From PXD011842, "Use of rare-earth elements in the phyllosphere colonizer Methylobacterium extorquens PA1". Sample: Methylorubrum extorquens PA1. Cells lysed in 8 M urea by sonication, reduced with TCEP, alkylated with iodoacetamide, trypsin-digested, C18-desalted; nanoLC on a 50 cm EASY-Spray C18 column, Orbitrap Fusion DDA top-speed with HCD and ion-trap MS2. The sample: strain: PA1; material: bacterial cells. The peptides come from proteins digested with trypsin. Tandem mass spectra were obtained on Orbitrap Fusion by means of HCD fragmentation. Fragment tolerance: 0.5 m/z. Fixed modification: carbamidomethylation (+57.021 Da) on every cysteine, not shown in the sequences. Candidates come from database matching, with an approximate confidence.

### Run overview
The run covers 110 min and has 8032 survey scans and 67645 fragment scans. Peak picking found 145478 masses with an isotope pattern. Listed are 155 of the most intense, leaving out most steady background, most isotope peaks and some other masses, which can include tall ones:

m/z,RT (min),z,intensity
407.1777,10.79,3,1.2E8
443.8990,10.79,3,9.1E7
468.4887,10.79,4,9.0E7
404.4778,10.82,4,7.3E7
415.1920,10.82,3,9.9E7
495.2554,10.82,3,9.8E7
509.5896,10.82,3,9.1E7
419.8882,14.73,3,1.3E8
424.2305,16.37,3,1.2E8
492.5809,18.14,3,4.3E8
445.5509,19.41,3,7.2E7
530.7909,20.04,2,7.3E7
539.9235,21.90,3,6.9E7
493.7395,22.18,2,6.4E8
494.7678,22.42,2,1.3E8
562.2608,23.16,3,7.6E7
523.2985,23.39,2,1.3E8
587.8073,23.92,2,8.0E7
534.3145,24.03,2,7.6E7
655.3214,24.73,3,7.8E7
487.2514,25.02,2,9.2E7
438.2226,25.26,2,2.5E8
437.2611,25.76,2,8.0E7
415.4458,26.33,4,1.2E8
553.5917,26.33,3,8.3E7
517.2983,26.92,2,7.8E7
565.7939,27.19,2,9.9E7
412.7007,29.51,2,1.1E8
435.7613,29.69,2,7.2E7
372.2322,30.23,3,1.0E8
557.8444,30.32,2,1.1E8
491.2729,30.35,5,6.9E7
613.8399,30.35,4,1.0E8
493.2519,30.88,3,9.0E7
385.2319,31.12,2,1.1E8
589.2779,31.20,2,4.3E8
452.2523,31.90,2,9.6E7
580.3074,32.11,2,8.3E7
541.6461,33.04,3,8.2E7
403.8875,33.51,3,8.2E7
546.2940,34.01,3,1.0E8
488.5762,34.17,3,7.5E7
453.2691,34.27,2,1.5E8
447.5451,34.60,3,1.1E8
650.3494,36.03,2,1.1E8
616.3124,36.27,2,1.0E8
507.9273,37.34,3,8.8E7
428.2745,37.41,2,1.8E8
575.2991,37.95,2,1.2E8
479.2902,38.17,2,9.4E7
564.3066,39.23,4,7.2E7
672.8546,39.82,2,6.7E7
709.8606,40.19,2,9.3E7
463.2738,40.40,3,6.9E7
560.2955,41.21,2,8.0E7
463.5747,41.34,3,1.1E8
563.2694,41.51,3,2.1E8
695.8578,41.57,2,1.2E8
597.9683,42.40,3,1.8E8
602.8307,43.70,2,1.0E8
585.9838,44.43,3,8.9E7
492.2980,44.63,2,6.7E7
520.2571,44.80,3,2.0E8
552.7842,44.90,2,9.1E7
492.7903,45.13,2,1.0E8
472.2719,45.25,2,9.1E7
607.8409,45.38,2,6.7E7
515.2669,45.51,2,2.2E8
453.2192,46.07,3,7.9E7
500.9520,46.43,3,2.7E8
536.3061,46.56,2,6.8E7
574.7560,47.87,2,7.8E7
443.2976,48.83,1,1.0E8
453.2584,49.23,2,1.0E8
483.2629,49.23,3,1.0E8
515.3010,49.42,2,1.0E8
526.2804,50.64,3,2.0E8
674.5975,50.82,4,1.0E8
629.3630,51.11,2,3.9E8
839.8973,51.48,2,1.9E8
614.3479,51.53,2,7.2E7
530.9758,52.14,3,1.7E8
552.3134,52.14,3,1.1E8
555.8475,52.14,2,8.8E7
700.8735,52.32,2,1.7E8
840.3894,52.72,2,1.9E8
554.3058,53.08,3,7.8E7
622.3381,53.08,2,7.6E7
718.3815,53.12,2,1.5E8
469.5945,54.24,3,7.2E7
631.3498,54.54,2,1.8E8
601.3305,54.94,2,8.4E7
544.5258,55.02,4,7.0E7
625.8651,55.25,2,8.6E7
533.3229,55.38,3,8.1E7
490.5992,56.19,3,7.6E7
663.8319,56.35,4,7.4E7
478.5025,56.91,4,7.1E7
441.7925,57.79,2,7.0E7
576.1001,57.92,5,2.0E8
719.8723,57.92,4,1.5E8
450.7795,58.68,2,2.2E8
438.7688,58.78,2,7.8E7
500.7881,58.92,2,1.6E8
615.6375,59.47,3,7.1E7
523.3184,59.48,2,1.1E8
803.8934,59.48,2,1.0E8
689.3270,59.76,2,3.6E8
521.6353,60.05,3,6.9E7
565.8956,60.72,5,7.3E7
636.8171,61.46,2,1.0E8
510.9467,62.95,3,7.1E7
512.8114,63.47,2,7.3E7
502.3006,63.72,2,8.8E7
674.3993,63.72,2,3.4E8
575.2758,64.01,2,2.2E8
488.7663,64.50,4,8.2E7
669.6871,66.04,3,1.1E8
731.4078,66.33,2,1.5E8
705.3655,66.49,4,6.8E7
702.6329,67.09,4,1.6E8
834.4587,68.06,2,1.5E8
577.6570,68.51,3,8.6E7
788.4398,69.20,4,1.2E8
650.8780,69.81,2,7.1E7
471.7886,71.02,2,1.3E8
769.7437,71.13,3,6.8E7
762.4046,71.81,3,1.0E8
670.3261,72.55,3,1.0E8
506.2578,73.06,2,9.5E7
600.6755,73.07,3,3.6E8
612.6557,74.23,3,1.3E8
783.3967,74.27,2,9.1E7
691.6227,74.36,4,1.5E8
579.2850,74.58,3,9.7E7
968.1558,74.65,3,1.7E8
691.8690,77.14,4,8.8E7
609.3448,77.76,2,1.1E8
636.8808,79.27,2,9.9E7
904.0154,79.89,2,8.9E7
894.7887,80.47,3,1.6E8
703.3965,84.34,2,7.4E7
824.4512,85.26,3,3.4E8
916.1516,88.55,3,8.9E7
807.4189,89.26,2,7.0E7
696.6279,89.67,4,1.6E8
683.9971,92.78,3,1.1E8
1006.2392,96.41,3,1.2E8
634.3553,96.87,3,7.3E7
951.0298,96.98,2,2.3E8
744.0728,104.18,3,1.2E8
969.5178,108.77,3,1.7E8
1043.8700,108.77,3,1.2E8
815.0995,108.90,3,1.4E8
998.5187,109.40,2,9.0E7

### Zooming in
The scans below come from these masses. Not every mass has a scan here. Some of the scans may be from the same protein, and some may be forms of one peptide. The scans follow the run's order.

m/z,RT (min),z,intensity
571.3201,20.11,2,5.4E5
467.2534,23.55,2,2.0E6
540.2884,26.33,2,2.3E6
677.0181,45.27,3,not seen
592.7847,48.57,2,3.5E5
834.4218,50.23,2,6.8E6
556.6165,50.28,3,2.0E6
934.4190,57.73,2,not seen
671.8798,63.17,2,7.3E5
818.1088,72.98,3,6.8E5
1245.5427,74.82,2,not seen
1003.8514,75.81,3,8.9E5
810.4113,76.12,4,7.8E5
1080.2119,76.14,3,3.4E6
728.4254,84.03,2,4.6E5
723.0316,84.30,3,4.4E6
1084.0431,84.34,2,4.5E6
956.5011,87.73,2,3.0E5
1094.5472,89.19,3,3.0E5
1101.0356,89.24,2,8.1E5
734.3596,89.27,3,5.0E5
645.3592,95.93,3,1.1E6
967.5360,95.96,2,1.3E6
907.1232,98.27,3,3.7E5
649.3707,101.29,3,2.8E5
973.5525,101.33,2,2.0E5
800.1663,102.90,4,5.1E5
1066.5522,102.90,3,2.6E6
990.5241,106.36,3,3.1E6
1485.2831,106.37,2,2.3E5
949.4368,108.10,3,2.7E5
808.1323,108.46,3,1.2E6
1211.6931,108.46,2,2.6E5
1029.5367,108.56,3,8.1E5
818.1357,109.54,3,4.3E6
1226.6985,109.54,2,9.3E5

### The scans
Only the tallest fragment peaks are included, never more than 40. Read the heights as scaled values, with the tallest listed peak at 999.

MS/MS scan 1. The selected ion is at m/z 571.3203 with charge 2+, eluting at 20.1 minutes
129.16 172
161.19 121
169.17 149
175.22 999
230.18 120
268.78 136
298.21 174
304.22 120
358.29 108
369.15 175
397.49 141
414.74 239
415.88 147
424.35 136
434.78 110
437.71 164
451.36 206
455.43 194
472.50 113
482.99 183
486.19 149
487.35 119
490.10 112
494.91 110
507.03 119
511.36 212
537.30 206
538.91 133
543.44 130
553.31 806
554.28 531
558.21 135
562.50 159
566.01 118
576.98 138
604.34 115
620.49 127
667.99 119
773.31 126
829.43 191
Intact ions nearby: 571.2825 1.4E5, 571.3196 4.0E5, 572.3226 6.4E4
Top hit: none found

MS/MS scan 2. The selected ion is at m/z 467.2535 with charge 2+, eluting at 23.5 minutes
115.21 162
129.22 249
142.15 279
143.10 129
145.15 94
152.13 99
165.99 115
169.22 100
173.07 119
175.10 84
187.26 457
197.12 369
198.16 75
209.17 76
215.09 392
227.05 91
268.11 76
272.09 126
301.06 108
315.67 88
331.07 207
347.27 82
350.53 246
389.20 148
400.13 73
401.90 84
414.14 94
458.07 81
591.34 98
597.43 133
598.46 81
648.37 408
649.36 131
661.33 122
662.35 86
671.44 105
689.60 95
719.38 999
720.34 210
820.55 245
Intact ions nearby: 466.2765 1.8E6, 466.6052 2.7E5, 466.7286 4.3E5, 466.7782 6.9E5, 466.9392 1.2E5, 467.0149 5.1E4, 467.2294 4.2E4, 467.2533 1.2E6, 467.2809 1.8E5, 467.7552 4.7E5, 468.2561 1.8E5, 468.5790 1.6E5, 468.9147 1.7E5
Top hit: LTAGSDTLR
ID confidence: 95%
Protein: a variant or close relative of Flagellin (Mchl_1408, B7KRS6, Methylorubrum extorquens)
Labelled peaks: 175.10: y1 +R | 389.20: y3 +TL | 591.34: y5 +SD | 648.37: y6 +G | 719.38: y7 +A | 820.55: y8 +T | 215.09: b2 +LT | 197.12: b2-H2O | 268.11: b3-H2O | 187.26: a2 | 649.36: y6 iso1 | 720.34: y7 iso1

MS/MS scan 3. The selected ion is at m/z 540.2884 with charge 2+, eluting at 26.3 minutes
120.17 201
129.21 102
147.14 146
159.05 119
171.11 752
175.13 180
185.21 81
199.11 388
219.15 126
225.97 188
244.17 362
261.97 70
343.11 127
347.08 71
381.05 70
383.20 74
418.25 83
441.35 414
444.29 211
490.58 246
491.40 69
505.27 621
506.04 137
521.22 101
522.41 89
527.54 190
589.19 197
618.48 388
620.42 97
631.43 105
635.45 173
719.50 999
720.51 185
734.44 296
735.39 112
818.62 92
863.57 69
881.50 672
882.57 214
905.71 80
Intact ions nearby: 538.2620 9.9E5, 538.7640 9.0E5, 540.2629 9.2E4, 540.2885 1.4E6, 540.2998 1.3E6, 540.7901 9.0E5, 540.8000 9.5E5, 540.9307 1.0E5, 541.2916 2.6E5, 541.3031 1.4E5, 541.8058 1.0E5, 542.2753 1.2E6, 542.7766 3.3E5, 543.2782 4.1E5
Top hit: SSSVTLSAATR
ID confidence: 99%
Protein: a variant or close relative of Flagellin (Mchl_1408, B7KRS6, Methylorubrum extorquens)
Labelled peaks: 347.08: y3 +ATR | 418.25: y4 +A | 505.27: y5 +S | 618.48: y6 +L | 719.50: y7 +T | 818.62: y8 +V | 261.97: b3 +SSS | 244.17: b3-H2O | 343.11: b4-H2O | 444.29: b5-H2O | 147.14: a2 | 175.13: b2 or y1 | 720.51: y7 iso1

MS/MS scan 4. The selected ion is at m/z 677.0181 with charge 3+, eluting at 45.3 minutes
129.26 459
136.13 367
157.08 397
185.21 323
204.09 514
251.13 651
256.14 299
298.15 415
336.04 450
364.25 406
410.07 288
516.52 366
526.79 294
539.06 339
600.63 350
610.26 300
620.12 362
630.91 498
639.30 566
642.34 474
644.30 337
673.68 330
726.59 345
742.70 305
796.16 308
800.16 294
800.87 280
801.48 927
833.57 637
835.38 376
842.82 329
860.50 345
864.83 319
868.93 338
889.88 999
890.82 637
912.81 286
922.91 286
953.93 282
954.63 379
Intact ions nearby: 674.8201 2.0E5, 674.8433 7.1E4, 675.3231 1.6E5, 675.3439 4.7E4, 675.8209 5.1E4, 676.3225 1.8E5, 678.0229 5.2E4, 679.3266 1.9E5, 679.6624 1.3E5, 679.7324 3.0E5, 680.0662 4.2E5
Top hit: LHIAFNEKDTSNLDVQGK
ID confidence: 70%
Protein: Flagellin (Mchl_1408, B7KRS6, Methylorubrum extorquens), if the peptide is right
Labelled peaks: 204.09: y2 +GK | 860.50: y8 | 539.06: y10(2+) +DT | 833.57: y15(2+) | 889.88: y16(2+) +I | 251.13: b2 +LH | 364.25: b3 +I | 742.70: b13(2+) | 800.16: b14(2+) +D

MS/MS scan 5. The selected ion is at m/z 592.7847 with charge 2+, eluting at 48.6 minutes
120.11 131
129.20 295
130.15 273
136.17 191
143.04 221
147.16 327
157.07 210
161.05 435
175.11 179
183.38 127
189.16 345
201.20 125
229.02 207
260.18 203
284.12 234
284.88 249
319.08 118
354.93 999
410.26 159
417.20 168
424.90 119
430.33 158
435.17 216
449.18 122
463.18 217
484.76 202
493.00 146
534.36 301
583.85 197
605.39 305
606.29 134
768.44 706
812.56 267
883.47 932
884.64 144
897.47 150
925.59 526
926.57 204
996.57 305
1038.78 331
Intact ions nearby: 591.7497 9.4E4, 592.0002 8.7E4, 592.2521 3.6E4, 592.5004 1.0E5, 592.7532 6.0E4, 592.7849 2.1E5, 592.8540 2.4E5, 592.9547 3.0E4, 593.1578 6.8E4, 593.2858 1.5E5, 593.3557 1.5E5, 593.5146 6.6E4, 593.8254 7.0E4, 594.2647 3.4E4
Top hit: TSIDYAVMER
ID confidence: 99%
Protein: mannose-1-phosphate guanylyltransferase (algA, A0A2N9AIF7, Methylorubrum extorquens)
Labelled peaks: 175.11: y1 +R | 435.17: y3 +ME | 534.36: y4 +V | 605.39: y5 +A | 768.44: y6 +Y | 883.47: y7 +D | 996.57: y8 +I | 189.16: b2 +TS | 417.20: b4 +ID | 157.07: y1-H2O | 284.12: b3-H2O | 161.05: a2 | 583.85: precursor-H2O(2+) | 136.17: immonium Y | 606.29: y5 iso1 | 884.64: y7 iso1

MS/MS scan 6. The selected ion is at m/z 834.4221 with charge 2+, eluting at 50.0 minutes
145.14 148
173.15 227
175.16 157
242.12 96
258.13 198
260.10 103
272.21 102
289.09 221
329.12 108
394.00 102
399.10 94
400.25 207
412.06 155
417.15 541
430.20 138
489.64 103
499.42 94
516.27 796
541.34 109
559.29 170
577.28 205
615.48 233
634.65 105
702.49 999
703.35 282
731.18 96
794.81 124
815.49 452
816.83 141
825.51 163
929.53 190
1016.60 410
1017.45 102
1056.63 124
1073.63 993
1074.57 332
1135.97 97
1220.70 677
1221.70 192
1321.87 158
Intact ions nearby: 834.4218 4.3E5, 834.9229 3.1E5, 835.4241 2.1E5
Top hit: TASSTFGSNLSVVQNR
ID confidence: 99%
Protein: a variant or close relative of Flagellin (Mchl_1408, B7KRS6, Methylorubrum extorquens)
Labelled peaks: 175.16: y1 +R | 289.09: y2 +N | 417.15: y3 +Q | 516.27: y4 +V | 615.48: y5 +V | 702.49: y6 +S | 815.49: y7 +L | 929.53: y8 +N | 1016.60: y9 +S | 1073.63: y10 +G | 1220.70: y11 +F | 1321.87: y12 +T | 173.15: b2 +TA | 260.10: b3 +S | 272.21: y2-NH3 | 400.25: y3-NH3 | 1056.63: y10-NH3 | 242.12: b3-H2O | 329.12: b4-H2O | 430.20: b5-H2O | 577.28: b6-H2O | 145.14: a2 | 825.51: precursor-H2O(2+) | 703.35: y6 iso1 | 1017.45: y9 iso1 | 1074.57: y10 iso1 | 1221.70: y11 iso1

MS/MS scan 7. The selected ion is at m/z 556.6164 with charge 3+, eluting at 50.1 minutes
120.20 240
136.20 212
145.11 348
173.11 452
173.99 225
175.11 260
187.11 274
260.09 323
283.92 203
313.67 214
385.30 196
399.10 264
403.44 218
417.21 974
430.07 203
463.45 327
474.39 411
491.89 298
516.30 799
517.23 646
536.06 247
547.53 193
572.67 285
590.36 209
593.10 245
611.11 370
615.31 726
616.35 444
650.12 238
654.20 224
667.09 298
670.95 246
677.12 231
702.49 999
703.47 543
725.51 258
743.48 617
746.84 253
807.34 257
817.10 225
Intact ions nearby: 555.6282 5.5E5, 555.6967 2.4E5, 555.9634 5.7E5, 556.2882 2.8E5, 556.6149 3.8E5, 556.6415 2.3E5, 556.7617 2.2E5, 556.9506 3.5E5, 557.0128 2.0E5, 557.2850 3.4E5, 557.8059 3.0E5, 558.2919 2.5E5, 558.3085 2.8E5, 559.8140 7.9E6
Same neutral mass as scan 6, in a different charge state and at about the same time. Recurring here: scan 6's b2, b3, y1, y3, y4, y5 and y6.
Top hit: TASSTFGSNLSVVQNR
ID confidence: 99%
Protein: a variant or close relative of Flagellin (Mchl_1408, B7KRS6, Methylorubrum extorquens)
Labelled peaks: 175.11: y1 +R | 417.21: y3 +QN | 516.30: y4 +V | 615.31: y5 +V | 702.49: y6 +S | 611.11: y11(2+) | 173.11: b2 +TA | 260.09: b3 +S | 145.11: a2 | 120.20: immonium F | 703.47: y6 iso1

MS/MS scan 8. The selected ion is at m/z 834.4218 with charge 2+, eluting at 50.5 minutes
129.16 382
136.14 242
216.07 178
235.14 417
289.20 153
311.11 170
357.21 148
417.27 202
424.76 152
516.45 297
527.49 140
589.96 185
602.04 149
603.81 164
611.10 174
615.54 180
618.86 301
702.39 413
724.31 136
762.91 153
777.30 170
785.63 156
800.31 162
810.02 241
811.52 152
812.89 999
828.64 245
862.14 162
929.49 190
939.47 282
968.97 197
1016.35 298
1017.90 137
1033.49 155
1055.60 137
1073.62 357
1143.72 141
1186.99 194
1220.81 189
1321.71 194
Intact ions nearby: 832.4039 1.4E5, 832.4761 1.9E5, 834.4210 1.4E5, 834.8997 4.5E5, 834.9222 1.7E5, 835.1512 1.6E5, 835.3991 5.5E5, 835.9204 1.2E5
Same precursor as scan 6 and at about the same time. Recurring here: scan 6's y4, y5, y6, y8, y9, y10, y11 and y12.
Top hit: TASSTFGSNLSVVQNR
ID confidence: 99%
Protein: a variant or close relative of Flagellin (Mchl_1408, B7KRS6, Methylorubrum extorquens)
Labelled peaks: 289.20: y2 +NR | 417.27: y3 +Q | 516.45: y4 +V | 615.54: y5 +V | 702.39: y6 +S | 929.49: y8 +NL | 1016.35: y9 +S | 1073.62: y10 +G | 1220.81: y11 +F | 611.10: y11(2+) | 1321.71: y12 +T | 1055.60: y10-H2O | 602.04: y11-H2O(2+)

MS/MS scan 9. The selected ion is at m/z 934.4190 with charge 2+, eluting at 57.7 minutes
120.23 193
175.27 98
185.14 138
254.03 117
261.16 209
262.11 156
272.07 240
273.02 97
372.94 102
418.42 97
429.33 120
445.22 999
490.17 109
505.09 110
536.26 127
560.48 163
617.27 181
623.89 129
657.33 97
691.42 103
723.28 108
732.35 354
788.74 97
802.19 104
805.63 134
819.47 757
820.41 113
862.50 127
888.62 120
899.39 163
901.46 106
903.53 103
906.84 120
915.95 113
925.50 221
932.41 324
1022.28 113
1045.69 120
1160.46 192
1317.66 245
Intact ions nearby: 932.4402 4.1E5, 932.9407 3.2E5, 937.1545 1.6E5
Top hit: DSSFNGTNLISN[Deamidated]GDPSNK
ID confidence: 98%
Protein: Flagellin (Mchl_1408, B7KRS6, Methylorubrum extorquens)
Labelled peaks: 261.16: y2 +NK | 445.22: y4 +PS | 560.48: y5 +D | 617.27: y6 +G | 732.35: y7 +N[Deamidated] | 819.47: y8 +S | 932.41: y9 +I | 1045.69: y10 +L | 1317.66: y13 +GTN | 185.14: b2-H2O | 272.07: b3-H2O | 691.42: b7-H2O | 175.27: a2 | 925.50: precursor-H2O(2+) | 120.23: immonium F | 820.41: y8 iso1

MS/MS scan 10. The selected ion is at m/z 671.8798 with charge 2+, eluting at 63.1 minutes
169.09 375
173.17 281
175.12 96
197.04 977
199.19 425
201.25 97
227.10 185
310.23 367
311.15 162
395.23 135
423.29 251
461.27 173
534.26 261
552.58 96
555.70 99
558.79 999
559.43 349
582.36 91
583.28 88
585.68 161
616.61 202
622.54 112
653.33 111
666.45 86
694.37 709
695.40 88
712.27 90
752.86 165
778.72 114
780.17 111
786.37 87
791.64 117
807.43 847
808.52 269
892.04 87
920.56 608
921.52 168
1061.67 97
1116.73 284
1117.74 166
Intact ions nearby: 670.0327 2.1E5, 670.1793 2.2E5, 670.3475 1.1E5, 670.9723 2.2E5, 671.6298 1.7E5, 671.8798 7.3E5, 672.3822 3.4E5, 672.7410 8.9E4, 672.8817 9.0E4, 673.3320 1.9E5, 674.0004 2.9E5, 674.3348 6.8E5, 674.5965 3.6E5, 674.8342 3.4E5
Top hit: ILPVILCGGSGTR
ID confidence: 99%
Protein: mannose-1-phosphate guanylyltransferase (algA, A0A2N9AIF7, Methylorubrum extorquens)
Labelled peaks: 175.12: y1 +R | 534.26: y6 | 694.37: y7 +C | 807.43: y8 +L | 920.56: y9 +I | 1116.73: y11 +PV | 558.79: y11(2+) | 227.10: b2 +IL | 423.29: b4 +PV | 791.64: b7-H2O | 199.19: a2 | 395.23: a4 or y8-H2O(2+) | 695.40: y7 iso1 | 808.52: y8 iso1 | 921.52: y9 iso1 | 1117.74: y11 iso1

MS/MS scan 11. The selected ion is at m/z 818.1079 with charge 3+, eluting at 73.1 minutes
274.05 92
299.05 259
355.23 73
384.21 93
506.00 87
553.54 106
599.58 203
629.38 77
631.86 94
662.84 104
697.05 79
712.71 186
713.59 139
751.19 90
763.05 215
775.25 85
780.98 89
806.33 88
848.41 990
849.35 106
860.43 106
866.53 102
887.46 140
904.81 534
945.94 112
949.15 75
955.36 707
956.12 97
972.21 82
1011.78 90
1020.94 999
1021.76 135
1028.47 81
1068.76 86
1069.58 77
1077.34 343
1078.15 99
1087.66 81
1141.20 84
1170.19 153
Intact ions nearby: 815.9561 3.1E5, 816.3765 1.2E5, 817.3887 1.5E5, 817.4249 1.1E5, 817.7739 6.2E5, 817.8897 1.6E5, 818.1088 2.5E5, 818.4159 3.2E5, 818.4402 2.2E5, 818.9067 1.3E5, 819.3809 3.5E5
Top hit: LGQIMTLGITPTRPATEYGYIR selected as M+1
ID confidence: 90%
Protein: mannose-1-phosphate guanylyltransferase (algA, A0A2N9AIF7, Methylorubrum extorquens)
Labelled peaks: 763.05: y13(2+) | 848.41: y15(2+) +GI | 904.81: y16(2+) +L | 955.36: y17(2+) +T | 1020.94: y18(2+) +M | 1077.34: y19(2+) +I | 1141.20: y20(2+) +Q | 299.05: b3 +LGQ | 1028.47: b10 | 384.21: a4 | 712.71: y12(2+) or y19-H2O(3+)

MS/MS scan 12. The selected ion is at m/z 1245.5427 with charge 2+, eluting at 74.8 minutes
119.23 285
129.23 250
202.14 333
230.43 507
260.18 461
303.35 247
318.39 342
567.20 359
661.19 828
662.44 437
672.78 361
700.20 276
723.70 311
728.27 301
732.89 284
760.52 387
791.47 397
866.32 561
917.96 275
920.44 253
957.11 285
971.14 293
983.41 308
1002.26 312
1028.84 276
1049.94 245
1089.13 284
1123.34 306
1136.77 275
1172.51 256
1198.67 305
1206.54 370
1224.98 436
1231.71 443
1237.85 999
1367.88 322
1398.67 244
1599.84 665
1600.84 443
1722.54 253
Top hit: unassigned

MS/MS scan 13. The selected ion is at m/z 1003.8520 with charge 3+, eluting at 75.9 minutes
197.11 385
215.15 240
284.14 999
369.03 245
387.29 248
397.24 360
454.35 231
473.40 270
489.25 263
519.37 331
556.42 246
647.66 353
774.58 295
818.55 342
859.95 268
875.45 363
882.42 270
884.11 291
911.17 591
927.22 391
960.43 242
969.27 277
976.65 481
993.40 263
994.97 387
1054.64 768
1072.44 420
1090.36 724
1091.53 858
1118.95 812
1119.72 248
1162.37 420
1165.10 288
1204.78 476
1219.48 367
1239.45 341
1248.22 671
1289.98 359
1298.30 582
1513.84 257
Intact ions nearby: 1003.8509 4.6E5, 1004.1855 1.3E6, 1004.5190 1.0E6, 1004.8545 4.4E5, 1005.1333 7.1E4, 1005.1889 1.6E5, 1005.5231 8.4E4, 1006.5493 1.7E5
Top hit: LTSITGNSGATAN[Deamidated]GQGNFLLDTDIKGTLTK
ID confidence: 90%
Protein: Flagellin (Mchl_1408, B7KRS6, Methylorubrum extorquens)
Labelled peaks: 519.37: y5 | 647.66: y6 +K | 875.45: y8 +DI | 976.65: y9 +T | 1091.53: y10 +D | 1204.78: y11 +L | 818.55: y15(2+) | 882.42: y16(2+) +Q | 911.17: y17(2+) +G | 1054.64: y20(2+) +TAN[Deamidated] | 1090.36: y21(2+) +A | 1118.95: y22(2+) +G | 1162.37: y23(2+) +S | 1219.48: y24(2+) +N | 1298.30: y26(2+) +TG | 215.15: b2 +LT | 774.58: b8 | 859.95: y26-H2O(3+) | 197.11: b2-H2O | 284.14: b3-H2O | 397.24: b4-H2O | 387.29: a4 | 960.43: b20(2+) or y29-H2O(3+)

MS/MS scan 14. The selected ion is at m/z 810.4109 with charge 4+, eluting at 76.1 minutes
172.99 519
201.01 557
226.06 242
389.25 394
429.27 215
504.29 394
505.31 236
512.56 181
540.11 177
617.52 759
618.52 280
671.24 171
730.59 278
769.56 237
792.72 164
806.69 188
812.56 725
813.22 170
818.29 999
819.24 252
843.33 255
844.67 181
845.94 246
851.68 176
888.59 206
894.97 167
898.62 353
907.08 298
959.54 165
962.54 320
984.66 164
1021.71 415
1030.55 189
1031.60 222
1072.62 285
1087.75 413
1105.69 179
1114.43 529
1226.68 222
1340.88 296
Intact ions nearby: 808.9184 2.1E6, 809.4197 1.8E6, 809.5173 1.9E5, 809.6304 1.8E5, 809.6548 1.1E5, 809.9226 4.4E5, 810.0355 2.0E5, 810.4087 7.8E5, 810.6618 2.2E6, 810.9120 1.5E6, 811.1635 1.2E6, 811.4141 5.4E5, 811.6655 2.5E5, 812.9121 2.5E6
Top hit: SILDEAGTPQGQTQQTDKPVNADNLLDTLR
ID confidence: 99%
Protein: Protein-export membrane protein SecG (secG, A0AAX3WHA4, Methylorubrum extorquens)
Labelled peaks: 389.25: y3 +TLR | 504.29: y4 +D | 617.52: y5 +L | 730.59: y6 +L | 844.67: y7 +N | 959.54: y8 +D | 1030.55: y9 +A | 1340.88: y12 +PVN | 671.24: y12(2+) | 792.72: y14(2+) +DK | 843.33: y15(2+) +T | 907.08: y16(2+) +Q | 1021.71: y18(2+) +TQ | 1114.43: y20(2+) +GQ | 818.29: y22(3+) +PQ | 201.01: b2 +SI | 429.27: b4 +LD | 172.99: a2 | 984.66: a10 | 1226.68: y22(2+) or y11-NH3 | 618.52: y5 iso1

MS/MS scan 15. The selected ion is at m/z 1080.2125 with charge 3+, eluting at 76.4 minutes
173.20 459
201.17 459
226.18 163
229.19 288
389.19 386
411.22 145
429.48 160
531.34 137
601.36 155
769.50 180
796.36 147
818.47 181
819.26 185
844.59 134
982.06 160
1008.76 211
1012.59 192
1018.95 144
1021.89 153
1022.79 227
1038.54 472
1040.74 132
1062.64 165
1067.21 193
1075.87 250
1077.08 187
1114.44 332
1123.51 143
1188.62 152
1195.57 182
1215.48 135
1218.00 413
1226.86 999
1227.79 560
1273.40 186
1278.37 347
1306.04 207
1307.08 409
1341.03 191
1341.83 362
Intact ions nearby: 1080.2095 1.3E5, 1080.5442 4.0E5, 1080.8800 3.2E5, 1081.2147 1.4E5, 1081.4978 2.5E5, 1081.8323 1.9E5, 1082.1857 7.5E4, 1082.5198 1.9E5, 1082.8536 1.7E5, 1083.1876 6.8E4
The same neutral mass as scan 14, in a different charge state and at about the same time. The peaks in common include that scan's b2, b4, y3, y7, y18(2+), y20(2+) and y22(3+).
Top hit: SILDEAGTPQGQTQQTDKPVNADNLLDTLR
ID confidence: 90%
Protein: Protein-export membrane protein SecG (secG, A0AAX3WHA4, Methylorubrum extorquens)
Labelled peaks: 389.19: y3 +TLR | 844.59: y7 | 1021.89: y18(2+) | 1114.44: y20(2+) +GQ | 1226.86: y22(2+) +PQ | 818.47: y22(3+) | 1306.04: y24(2+) +GT | 201.17: b2 +SI | 429.48: b4 +LD | 411.22: b4-H2O | 173.20: a2 | 601.36: a6 | 1341.03: y25(2+) or y12

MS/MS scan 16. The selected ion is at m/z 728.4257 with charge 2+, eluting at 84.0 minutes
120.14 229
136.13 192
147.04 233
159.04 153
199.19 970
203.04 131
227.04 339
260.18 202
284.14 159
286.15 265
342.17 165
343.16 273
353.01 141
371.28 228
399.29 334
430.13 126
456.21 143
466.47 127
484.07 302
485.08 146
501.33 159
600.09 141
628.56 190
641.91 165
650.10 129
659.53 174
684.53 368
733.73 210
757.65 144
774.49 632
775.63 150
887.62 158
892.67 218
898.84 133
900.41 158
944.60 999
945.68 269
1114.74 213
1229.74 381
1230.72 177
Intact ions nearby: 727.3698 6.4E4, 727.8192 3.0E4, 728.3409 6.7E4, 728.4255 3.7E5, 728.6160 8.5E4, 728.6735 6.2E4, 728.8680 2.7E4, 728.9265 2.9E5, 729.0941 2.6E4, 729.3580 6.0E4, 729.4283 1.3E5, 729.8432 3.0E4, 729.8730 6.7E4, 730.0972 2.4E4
Top hit: ILDGLGLDGTQILK
ID confidence: 99%
Protein: 2-hydroxychromene-2-carboxylate isomerase (KEC54_12920, A0AAX3WLA9, Methylorubrum extorquens)
Labelled peaks: 147.04: y1 +K | 260.18: y2 +L | 501.33: y4 +QI | 659.53: y6 +GT | 774.49: y7 +D | 887.62: y8 +L | 944.60: y9 +G | 1114.74: y11 +GL | 1229.74: y12 +D | 227.04: b2 +IL | 342.17: b3 +D | 399.29: b4 +G | 199.19: a2 | 371.28: a4 | 775.63: y7 iso1 | 945.68: y9 iso1 | 1230.72: y12 iso1

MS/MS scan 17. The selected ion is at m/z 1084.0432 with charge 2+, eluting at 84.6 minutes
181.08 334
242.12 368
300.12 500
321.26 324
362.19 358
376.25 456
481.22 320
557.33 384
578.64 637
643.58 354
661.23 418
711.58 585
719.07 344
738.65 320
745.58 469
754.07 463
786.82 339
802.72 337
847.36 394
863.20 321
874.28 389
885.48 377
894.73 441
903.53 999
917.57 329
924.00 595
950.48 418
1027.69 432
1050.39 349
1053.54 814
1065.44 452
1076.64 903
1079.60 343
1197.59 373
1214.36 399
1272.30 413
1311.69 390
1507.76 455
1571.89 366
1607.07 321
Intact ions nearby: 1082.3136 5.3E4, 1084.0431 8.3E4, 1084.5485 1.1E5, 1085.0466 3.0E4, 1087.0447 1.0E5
Top hit: VSSALDSPVNFFTAQNLSNR
ID confidence: 90%
Protein: Flagellin (Mchl_1408, B7KRS6, Methylorubrum extorquens)
Labelled peaks: 376.25: y3 +SNR | 903.53: y8 | 1197.59: y10 +FF | 1311.69: y11 +N | 1507.76: y13 +PV

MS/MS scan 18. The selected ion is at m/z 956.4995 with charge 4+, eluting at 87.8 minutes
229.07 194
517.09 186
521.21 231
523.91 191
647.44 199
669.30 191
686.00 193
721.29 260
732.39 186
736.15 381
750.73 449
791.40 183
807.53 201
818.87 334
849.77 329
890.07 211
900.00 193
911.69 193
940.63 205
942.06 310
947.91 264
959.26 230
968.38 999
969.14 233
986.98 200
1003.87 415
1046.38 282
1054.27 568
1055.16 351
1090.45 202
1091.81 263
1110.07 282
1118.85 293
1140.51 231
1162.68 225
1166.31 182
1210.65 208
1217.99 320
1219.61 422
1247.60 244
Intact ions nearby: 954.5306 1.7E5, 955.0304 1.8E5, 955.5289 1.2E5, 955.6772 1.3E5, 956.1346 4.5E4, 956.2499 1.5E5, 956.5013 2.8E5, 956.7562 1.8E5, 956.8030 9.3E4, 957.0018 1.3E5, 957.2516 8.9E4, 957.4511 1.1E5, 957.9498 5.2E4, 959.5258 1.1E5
Top hit: DLTADGLKLTSITGNSGATANGQGN[Deamidated]FLLDTDIKGTLTK
ID confidence: 40%
Other possibilities: DLTADGLKLTSITGNSGATAN[Deamidated]GQGNFLLDTDIKGTLTK [35%]; DLTADGLKLTSITGNSGATANGQGNFLLDTDIKGTLTK selected as M+1 [10%]; DLTADGLKLTSITGNSGATANGQ[Deamidated]GNFLLDTDIKGTLTK [5%]
Protein: Flagellin (Mchl_1408, B7KRS6, Methylorubrum extorquens)
Labelled peaks, taking the likeliest candidate: 647.44: y6 | 1091.81: y10 | 818.87: y15(2+) | 911.69: y17(2+) +GQ | 968.38: y18(2+) +N | 1054.27: y20(2+) +TA | 1090.45: y21(2+) +A | 1118.85: y22(2+) +G | 1219.61: y24(2+) +NS | 1247.60: y25(2+) +G | 229.07: b2 +DL | 750.73: b15(2+) | 900.00: b19-H2O(2+) | 1003.87: y19(2+) or y30(3+) | 1210.65: b12-H2O or y24-NH3(2+)

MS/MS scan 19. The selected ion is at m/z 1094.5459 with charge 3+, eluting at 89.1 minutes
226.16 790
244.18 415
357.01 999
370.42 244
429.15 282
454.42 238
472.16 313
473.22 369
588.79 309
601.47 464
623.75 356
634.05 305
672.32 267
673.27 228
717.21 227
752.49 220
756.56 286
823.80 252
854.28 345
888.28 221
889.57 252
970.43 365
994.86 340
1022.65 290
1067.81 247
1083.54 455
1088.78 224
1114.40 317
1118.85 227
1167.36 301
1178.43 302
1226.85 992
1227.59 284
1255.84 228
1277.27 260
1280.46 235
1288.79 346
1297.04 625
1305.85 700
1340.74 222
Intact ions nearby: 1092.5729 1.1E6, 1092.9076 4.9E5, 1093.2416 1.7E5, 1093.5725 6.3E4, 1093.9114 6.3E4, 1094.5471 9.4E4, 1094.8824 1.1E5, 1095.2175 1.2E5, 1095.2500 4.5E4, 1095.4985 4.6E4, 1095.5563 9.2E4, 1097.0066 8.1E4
Top hit: [Carbamyl]-SILDEAGTPQGQTQQTDKPVNADNLLDTLR
ID confidence: 40%
Protein: Protein-export membrane protein SecG (secG, A0AAX3WHA4, Methylorubrum extorquens), if the peptide is right
Labelled peaks: 1340.74: y12 | 1114.40: y20(2+) | 1178.43: y21(2+) +Q | 1226.85: y22(2+) +P | 1277.27: y23(2+) +T | 1305.85: y24(2+) +G | 244.18: b2 +[Carbamyl]-SI | 357.01: b3 +L | 472.16: b4 +D | 601.47: b5 +E | 672.32: b6 +A | 226.16: b2-H2O | 454.42: b4-H2O | 1088.78: precursor-H2O(3+)

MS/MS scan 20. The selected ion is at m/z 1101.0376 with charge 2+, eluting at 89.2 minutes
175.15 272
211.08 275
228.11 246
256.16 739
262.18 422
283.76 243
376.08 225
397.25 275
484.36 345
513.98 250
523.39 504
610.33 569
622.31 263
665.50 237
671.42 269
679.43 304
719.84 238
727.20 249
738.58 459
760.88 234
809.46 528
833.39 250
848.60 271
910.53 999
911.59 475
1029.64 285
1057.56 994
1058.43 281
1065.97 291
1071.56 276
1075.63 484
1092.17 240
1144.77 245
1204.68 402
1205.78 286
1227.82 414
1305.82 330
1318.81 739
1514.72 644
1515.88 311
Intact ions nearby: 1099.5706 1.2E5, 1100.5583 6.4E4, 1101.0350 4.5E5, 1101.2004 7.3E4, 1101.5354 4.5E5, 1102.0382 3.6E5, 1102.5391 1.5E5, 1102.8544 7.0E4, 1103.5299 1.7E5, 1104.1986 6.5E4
Top hit: VSSALDNPVNFFTAQSFNSR
ID confidence: 99%
Protein: a variant or close relative of Flagellin (Mchl_1408, B7KRS6, Methylorubrum extorquens)
Labelled peaks: 175.15: y1 +R | 262.18: y2 +S | 376.08: y3 +N | 523.39: y4 +F | 610.33: y5 +S | 738.58: y6 +Q | 809.46: y7 +A | 910.53: y8 +T | 1057.56: y9 +F | 1204.68: y10 +F | 1318.81: y11 +N | 1514.72: y13 +PV | 1144.77: b11 | 256.16: b3-H2O | 1092.17: precursor-H2O(2+) | 911.59: y8 iso1 | 1058.43: y9 iso1 | 1205.78: y10 iso1 | 1515.88: y13 iso1

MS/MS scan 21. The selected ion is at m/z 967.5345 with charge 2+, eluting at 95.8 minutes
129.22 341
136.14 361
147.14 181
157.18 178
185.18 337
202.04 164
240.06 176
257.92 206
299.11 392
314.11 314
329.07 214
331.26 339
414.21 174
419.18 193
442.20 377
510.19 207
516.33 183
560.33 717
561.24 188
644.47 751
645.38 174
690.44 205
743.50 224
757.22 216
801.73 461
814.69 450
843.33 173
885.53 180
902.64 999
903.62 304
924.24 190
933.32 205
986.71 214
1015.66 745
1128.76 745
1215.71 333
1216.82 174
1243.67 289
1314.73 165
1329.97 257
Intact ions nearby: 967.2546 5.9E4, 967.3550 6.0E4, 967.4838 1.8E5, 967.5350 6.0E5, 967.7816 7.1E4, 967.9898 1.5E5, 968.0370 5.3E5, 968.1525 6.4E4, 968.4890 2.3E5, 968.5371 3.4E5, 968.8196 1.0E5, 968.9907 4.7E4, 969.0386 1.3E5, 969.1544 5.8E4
Top hit: LAEQYNSLLTQITQLAK
ID confidence: 99%
Protein: Flagellin (Mchl_1408, B7KRS6, Methylorubrum extorquens)
Labelled peaks: 147.14: y1 +K | 331.26: y3 +LA | 560.33: y5 +TQ | 801.73: y7 +QI | 902.64: y8 +T | 1015.66: y9 +L | 1128.76: y10 +L | 1215.71: y11 +S | 1329.97: y12 +N | 185.18: b2 +LA | 314.11: b3 +E | 442.20: b4 +Q | 129.22: y1-H2O | 885.53: y8-NH3 | 1243.67: b11-H2O | 157.18: a2 | 414.21: a4 | 136.14: immonium Y | 561.24: y5 iso1 | 903.62: y8 iso1 | 1216.82: y11 iso1

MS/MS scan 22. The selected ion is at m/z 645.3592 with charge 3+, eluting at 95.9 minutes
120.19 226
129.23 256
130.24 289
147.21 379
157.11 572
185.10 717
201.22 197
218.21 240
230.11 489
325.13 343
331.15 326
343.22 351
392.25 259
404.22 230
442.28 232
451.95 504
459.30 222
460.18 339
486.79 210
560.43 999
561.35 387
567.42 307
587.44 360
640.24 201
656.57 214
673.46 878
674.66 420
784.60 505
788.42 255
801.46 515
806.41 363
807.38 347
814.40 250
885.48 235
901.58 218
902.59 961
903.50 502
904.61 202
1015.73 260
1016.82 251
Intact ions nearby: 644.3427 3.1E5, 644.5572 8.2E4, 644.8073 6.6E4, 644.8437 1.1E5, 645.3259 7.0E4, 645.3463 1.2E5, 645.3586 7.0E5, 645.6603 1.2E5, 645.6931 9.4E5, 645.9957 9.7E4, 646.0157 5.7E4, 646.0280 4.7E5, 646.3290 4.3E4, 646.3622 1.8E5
Same neutral mass as scan 21, at another charge and at about the same time. Shared peaks include that scan's b2, b4, y1, y3, y5, y7, y8 and y9.
Top hit: LAEQYNSLLTQITQLAK
ID confidence: 99%
Protein: Flagellin (Mchl_1408, B7KRS6, Methylorubrum extorquens)
Labelled peaks: 147.21: y1 +K | 218.21: y2 +A | 331.15: y3 +L | 459.30: y4 +Q | 560.43: y5 +T | 673.46: y6 +I | 801.46: y7 +Q | 902.59: y8 +T | 451.95: y8(2+) | 1015.73: y9 +L | 185.10: b2 +LA | 442.28: b4 +EQ | 806.41: b7 +YNS | 460.18: b8(2+) +L | 567.42: b10(2+) +LT | 129.23: y1-H2O | 130.24: y1-NH3 | 201.22: y2-NH3 | 788.42: b7-H2O | 157.11: a2 | 656.57: y12-H2O(2+) or y6-NH3 | 885.48: b16-H2O(2+) or y8-NH3 | 561.35: y5 iso1 | 674.66: y6 iso1 | 903.50: y8 iso1

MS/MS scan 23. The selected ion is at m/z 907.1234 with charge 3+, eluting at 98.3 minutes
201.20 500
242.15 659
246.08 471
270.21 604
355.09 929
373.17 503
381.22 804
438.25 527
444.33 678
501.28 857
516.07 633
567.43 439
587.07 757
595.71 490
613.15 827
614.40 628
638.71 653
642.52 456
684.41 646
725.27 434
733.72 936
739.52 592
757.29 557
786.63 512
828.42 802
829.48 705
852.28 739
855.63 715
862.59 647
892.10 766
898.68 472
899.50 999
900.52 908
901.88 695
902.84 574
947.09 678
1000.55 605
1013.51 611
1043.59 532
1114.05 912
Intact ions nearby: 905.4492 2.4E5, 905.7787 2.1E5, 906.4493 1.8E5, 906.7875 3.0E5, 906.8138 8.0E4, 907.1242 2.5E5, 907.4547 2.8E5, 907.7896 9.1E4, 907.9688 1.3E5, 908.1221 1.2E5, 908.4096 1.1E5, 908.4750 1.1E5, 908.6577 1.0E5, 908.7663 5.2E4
Top hit: TATIASSSTIDAAITSLNTAAGSTMFSK selected as M+1
ID confidence: 90%
Protein: a variant or close relative of Flagellin (Mchl_1408, B7KRS6, Methylorubrum extorquens)
Labelled peaks: 381.22: y3 +FSK | 613.15: y5 +TM | 757.29: y7 +GS | 828.42: y8 +A | 899.50: y9 +A | 246.08: a3 | 1000.55: y10 or y20(2+)

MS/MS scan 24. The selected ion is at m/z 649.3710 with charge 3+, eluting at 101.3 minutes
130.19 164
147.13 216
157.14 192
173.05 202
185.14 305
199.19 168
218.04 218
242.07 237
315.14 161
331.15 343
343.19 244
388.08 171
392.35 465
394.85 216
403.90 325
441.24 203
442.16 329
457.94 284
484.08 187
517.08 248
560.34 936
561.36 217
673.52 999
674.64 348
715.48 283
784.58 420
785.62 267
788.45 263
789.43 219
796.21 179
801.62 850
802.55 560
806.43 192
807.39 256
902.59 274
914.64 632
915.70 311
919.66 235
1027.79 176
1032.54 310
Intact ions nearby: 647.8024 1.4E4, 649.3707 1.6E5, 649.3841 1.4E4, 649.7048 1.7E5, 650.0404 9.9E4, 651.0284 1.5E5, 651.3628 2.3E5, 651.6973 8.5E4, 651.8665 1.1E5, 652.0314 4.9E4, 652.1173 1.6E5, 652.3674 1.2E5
Top hit: LAEQYNSLLIQITQLAK
ID confidence: 99%
Protein: a variant or close relative of Flagellin (Mchl_1408, B7KRS6, Methylorubrum extorquens)
Labelled peaks: 147.13: y1 +K | 218.04: y2 +A | 331.15: y3 +L | 560.34: y5 +TQ | 673.52: y6 +I | 801.62: y7 +Q | 914.64: y8 +I | 457.94: y8(2+) | 1027.79: y9 +L | 185.14: b2 +LA | 442.16: b4 +EQ | 806.43: b7 +YNS | 403.90: b7(2+) | 919.66: b8 +L | 1032.54: b9 +L | 517.08: b9(2+) | 130.19: y1-NH3 | 441.24: y4-H2O | 788.45: b7-H2O | 157.14: a2 | 561.36: y5 iso1 | 674.64: y6 iso1 | 802.55: y7 iso1 | 915.70: y8 iso1

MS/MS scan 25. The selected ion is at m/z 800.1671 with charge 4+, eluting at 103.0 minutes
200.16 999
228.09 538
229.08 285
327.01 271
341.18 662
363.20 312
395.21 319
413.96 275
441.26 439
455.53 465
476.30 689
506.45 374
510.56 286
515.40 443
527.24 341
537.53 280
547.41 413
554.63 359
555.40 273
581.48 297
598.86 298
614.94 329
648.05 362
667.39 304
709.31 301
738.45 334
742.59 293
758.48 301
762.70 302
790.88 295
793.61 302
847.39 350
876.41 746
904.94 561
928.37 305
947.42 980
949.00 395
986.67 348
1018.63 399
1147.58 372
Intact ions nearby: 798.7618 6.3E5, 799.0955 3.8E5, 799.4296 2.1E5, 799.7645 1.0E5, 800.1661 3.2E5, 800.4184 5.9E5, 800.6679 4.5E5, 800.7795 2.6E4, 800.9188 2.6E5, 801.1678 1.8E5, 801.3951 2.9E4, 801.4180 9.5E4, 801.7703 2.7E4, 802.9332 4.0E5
Top hit: NLINVLDTGAANLTNADLNLEAANSQALSTR
ID confidence: 90%
Protein: a variant or close relative of Flagellin (Mchl_1408, B7KRS6, Methylorubrum extorquens)
Labelled peaks: 363.20: y3 +STR | 476.30: y4 +L | 547.41: y5 +A | 876.41: y8 +NSQ | 947.42: y9 +A | 1018.63: y10 +A | 1147.58: y11 +E | 228.09: b2 +NL | 341.18: b3 +I | 667.39: b6 +NVL | 598.86: b12(2+) | 200.16: a2 | 762.70: y7 or b15(2+)

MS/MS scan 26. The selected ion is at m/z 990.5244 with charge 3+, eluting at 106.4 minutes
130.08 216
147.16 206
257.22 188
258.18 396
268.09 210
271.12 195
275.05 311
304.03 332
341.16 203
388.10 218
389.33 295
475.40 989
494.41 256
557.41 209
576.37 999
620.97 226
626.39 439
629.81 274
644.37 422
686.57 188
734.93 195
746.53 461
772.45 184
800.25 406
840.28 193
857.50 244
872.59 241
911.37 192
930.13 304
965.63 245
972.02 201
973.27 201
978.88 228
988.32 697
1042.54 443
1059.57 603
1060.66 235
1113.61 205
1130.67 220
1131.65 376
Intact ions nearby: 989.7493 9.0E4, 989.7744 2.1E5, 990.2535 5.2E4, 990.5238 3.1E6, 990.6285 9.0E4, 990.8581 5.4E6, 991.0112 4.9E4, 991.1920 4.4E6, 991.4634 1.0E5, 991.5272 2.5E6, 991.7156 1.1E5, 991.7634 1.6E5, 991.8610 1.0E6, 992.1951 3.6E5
Top hit: STDLGGLLDGISNGVQAIQAANQGITSIQK
ID confidence: 99%
Protein: Flagellin (Mchl_1408, B7KRS6, Methylorubrum extorquens)
Labelled peaks: 147.16: y1 +K | 275.05: y2 +Q | 388.10: y3 +I | 475.40: y4 +S | 576.37: y5 +T | 746.53: y7 +GI | 988.32: y9 +NQ | 1059.57: y10 +A | 1130.67: y11 +A | 629.81: y12(2+) +Q | 686.57: y13(2+) +I | 304.03: b3 +STD | 644.37: b7 | 872.59: b9 +LD | 1042.54: b11 +GI | 800.25: b17(2+) | 130.08: y1-NH3 | 257.22: y2-H2O | 258.18: y2-NH3 | 857.50: y8-NH3 | 1113.61: y11-NH3 | 626.39: b7-H2O | 911.37: b10-H2O or b19-H2O(2+) | 1060.66: y10 iso1

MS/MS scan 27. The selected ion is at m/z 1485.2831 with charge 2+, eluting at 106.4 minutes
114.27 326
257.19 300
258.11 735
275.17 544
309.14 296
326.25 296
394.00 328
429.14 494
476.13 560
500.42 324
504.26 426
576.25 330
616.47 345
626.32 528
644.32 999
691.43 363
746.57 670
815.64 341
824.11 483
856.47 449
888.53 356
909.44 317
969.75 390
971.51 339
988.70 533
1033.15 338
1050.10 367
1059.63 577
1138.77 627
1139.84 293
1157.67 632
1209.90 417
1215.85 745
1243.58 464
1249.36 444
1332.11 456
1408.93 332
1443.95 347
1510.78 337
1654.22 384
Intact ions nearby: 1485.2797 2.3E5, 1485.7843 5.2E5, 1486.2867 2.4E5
Same neutral mass as scan 26, in a different charge state and at about the same time. Recurring here: that scan's b7, y2, y5, y7, y9 and y10.
Top hit: STDLGGLLDGISNGVQAIQAANQGITSIQK
ID confidence: 60%
Protein: Flagellin (Mchl_1408, B7KRS6, Methylorubrum extorquens), if the peptide is right
Labelled peaks: 275.17: y2 +QK | 576.25: y5 +TSI | 746.57: y7 +GI | 988.70: y9 +NQ | 1059.63: y10 +A | 644.32: b7 | 1243.58: b13 | 257.19: y2-H2O | 626.32: b7-H2O | 1510.78: b16-NH3

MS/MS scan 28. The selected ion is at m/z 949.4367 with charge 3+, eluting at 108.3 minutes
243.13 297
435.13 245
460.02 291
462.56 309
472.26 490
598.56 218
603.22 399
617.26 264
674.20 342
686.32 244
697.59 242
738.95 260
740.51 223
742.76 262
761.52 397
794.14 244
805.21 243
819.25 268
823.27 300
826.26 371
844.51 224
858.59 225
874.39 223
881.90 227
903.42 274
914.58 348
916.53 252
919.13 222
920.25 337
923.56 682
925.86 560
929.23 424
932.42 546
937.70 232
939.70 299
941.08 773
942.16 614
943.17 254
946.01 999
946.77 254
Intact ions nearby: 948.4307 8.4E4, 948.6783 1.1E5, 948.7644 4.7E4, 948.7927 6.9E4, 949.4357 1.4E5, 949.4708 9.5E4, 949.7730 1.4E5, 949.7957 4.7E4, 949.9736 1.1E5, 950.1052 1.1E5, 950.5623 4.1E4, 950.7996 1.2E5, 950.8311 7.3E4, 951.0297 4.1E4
Top hit: no peptide assigned

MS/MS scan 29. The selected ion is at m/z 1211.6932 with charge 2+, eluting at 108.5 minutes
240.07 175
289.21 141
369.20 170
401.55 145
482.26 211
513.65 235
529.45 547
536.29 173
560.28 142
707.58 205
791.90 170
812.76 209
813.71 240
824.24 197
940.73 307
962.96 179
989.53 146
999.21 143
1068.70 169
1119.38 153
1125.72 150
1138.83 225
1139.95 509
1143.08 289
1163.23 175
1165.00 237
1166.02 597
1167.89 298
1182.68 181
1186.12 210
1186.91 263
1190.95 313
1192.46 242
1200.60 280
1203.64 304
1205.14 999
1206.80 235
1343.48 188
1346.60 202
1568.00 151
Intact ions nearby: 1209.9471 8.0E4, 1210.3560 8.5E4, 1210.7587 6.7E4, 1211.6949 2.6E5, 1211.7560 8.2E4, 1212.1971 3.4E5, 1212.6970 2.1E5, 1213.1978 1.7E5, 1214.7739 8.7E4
Top hit: QSLGISALSLANQAQQGILQLLR
ID confidence: 90%
Protein: Flagellin (Mchl_1408, B7KRS6, Methylorubrum extorquens)
Labelled peaks: 401.55: y3 +LLR | 529.45: y4 +Q | 812.76: y7 +GIL | 940.73: y8 +Q | 1068.70: y9 +Q | 1139.95: y10 +A | 962.96: y18(2+) | 369.20: b4-NH3 | 482.26: b5-NH3 | 1138.83: b12-NH3 or y22-H2O(2+) | 1203.64: precursor-NH3(2+)

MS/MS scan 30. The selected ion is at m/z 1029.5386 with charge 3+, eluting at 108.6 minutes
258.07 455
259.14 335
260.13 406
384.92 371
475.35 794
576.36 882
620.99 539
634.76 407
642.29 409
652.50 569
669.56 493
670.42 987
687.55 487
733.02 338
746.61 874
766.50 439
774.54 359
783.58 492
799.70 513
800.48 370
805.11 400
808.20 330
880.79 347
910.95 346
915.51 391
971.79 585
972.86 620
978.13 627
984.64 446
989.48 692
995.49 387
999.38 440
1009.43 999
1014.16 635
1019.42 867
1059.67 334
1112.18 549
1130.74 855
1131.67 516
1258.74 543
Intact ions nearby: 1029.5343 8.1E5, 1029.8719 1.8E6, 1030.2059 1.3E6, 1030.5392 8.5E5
Top hit: SGDLNSLLDSISNGIQTIQAANQGITSIQK
ID confidence: 90%
Protein: a variant or close relative of Flagellin (Mchl_1408, B7KRS6, Methylorubrum extorquens)
Labelled peaks: 475.35: y4 | 576.36: y5 +T | 746.61: y7 +GI | 1059.67: y10 +ANQ | 1130.74: y11 +A | 1258.74: y12 +Q | 260.13: b3 +SGD | 687.55: b7 | 808.20: b16(2+) | 1131.67: y11 iso1

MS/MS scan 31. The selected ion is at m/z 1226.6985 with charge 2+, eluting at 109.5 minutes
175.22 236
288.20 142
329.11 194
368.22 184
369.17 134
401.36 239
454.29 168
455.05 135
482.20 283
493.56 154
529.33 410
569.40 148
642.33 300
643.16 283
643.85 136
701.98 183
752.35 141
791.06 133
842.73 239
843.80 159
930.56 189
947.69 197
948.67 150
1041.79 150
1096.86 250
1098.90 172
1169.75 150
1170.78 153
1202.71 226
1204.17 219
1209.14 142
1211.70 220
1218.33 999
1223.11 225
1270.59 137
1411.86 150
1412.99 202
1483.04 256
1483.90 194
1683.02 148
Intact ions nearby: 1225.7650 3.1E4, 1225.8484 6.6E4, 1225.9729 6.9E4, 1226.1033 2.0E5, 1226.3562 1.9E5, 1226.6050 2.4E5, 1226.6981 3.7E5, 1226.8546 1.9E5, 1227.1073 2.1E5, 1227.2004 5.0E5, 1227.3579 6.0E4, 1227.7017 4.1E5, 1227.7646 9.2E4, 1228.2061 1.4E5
Top hit: QSLGISALSLANQAQQSILQLLR
ID confidence: 99%
Protein: a variant or close relative of Flagellin (Mchl_1408, B7KRS6, Methylorubrum extorquens)
Labelled peaks: 175.22: y1 +R | 288.20: y2 +L | 401.36: y3 +L | 529.33: y4 +Q | 642.33: y5 +L | 842.73: y7 +SI | 1098.90: y9 +QQ | 1169.75: y10 +A | 1411.86: y12 +NQ | 1683.02: y15 +SLA | 329.11: b3 +QSL | 1041.79: b11 | 368.22: b4-H2O | 482.20: b5-NH3 | 569.40: b6-NH3 | 752.35: b8-H2O | 1483.04: y13 or b15 | 843.80: y7 iso1

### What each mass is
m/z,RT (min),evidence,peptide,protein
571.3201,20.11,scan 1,no label,-
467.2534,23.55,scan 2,LTAGSDTLR,a variant or close relative of Flagellin (B7KRS6)
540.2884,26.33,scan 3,SSSVTLSAATR,a variant or close relative of Flagellin (B7KRS6)
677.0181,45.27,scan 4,LHIAFNEKDTSNLDVQGK (uncertain),"Flagellin (B7KRS6), if the peptide is right"
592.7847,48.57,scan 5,TSIDYAVMER,algA
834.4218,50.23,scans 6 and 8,TASSTFGSNLSVVQNR,a variant or close relative of Flagellin (B7KRS6)
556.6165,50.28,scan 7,TASSTFGSNLSVVQNR,a variant or close relative of Flagellin (B7KRS6)
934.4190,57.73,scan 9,DSSFNGTNLISN[Deamidated]GDPSNK,Flagellin (B7KRS6)
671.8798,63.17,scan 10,ILPVILCGGSGTR,algA
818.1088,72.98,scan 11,LGQIMTLGITPTRPATEYGYIR selected as M+1,algA
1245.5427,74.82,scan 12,no label,-
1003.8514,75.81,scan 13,LTSITGNSGATAN[Deamidated]GQGNFLLDTDIKGTLTK,Flagellin (B7KRS6)
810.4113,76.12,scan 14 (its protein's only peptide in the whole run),SILDEAGTPQGQTQQTDKPVNADNLLDTLR,secG (rests on one peptide)
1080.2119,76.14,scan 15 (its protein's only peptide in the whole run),SILDEAGTPQGQTQQTDKPVNADNLLDTLR,secG (rests on one peptide)
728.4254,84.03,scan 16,ILDGLGLDGTQILK,2-hydroxychromene-2-carboxylate isomerase (A0AAX3WLA9)
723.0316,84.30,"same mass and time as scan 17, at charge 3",VSSALDSPVNFFTAQNLSNR,Flagellin (B7KRS6)
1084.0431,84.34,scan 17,VSSALDSPVNFFTAQNLSNR,Flagellin (B7KRS6)
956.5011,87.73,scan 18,DLTADGLKLTSITGNSGATANGQGN[Deamidated]FLLDTDIKGTLTK (modification uncertain),Flagellin (B7KRS6)
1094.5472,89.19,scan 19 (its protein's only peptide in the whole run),[Carbamyl]-SILDEAGTPQGQTQQTDKPVNADNLLDTLR (only a guess),"secG, if the peptide is right (rests on one peptide)"
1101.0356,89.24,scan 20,VSSALDNPVNFFTAQSFNSR,a variant or close relative of Flagellin (B7KRS6)
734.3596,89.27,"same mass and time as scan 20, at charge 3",VSSALDNPVNFFTAQSFNSR,a variant or close relative of Flagellin (B7KRS6)
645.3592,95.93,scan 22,LAEQYNSLLTQITQLAK,Flagellin (B7KRS6)
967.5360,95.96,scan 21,LAEQYNSLLTQITQLAK,Flagellin (B7KRS6)
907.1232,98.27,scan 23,TATIASSSTIDAAITSLNTAAGSTMFSK selected as M+1,a variant or close relative of Flagellin (B7KRS6)
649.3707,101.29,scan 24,LAEQYNSLLIQITQLAK,a variant or close relative of Flagellin (B7KRS6)
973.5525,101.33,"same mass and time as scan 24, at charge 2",LAEQYNSLLIQITQLAK,a variant or close relative of Flagellin (B7KRS6)
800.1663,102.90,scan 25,NLINVLDTGAANLTNADLNLEAANSQALSTR,a variant or close relative of Flagellin (B7KRS6)
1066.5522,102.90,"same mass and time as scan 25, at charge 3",NLINVLDTGAANLTNADLNLEAANSQALSTR,a variant or close relative of Flagellin (B7KRS6)
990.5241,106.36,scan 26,STDLGGLLDGISNGVQAIQAANQGITSIQK,Flagellin (B7KRS6)
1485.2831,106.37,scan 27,STDLGGLLDGISNGVQAIQAANQGITSIQK (uncertain),"Flagellin (B7KRS6), if the peptide is right"
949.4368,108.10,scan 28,no label,-
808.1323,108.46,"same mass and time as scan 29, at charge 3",QSLGISALSLANQAQQGILQLLR,Flagellin (B7KRS6)
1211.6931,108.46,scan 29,QSLGISALSLANQAQQGILQLLR,Flagellin (B7KRS6)
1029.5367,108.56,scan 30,SGDLNSLLDSISNGIQTIQAANQGITSIQK,a variant or close relative of Flagellin (B7KRS6)
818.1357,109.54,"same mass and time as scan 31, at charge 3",QSLGISALSLANQAQQSILQLLR,a variant or close relative of Flagellin (B7KRS6)
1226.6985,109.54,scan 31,QSLGISALSLANQAQQSILQLLR,a variant or close relative of Flagellin (B7KRS6)

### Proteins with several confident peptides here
- Scans 2, 3, 6, 7, 8, 9, 13, 17, 18, 20, 21, 22, 23, 24, 25, 26, 29, 30 and 31: 16 peptides of Flagellin (Mchl_1408, B7KRS6, Methylorubrum extorquens) or of its close relatives. Scans 4 and 27 may belong here too.
- Scans 5, 10 and 11: 3 peptides of mannose-1-phosphate guanylyltransferase (algA, A0A2N9AIF7, Methylorubrum extorquens). These scans cover residues 9-21, 143-164 and 254-263 of its 477 residues.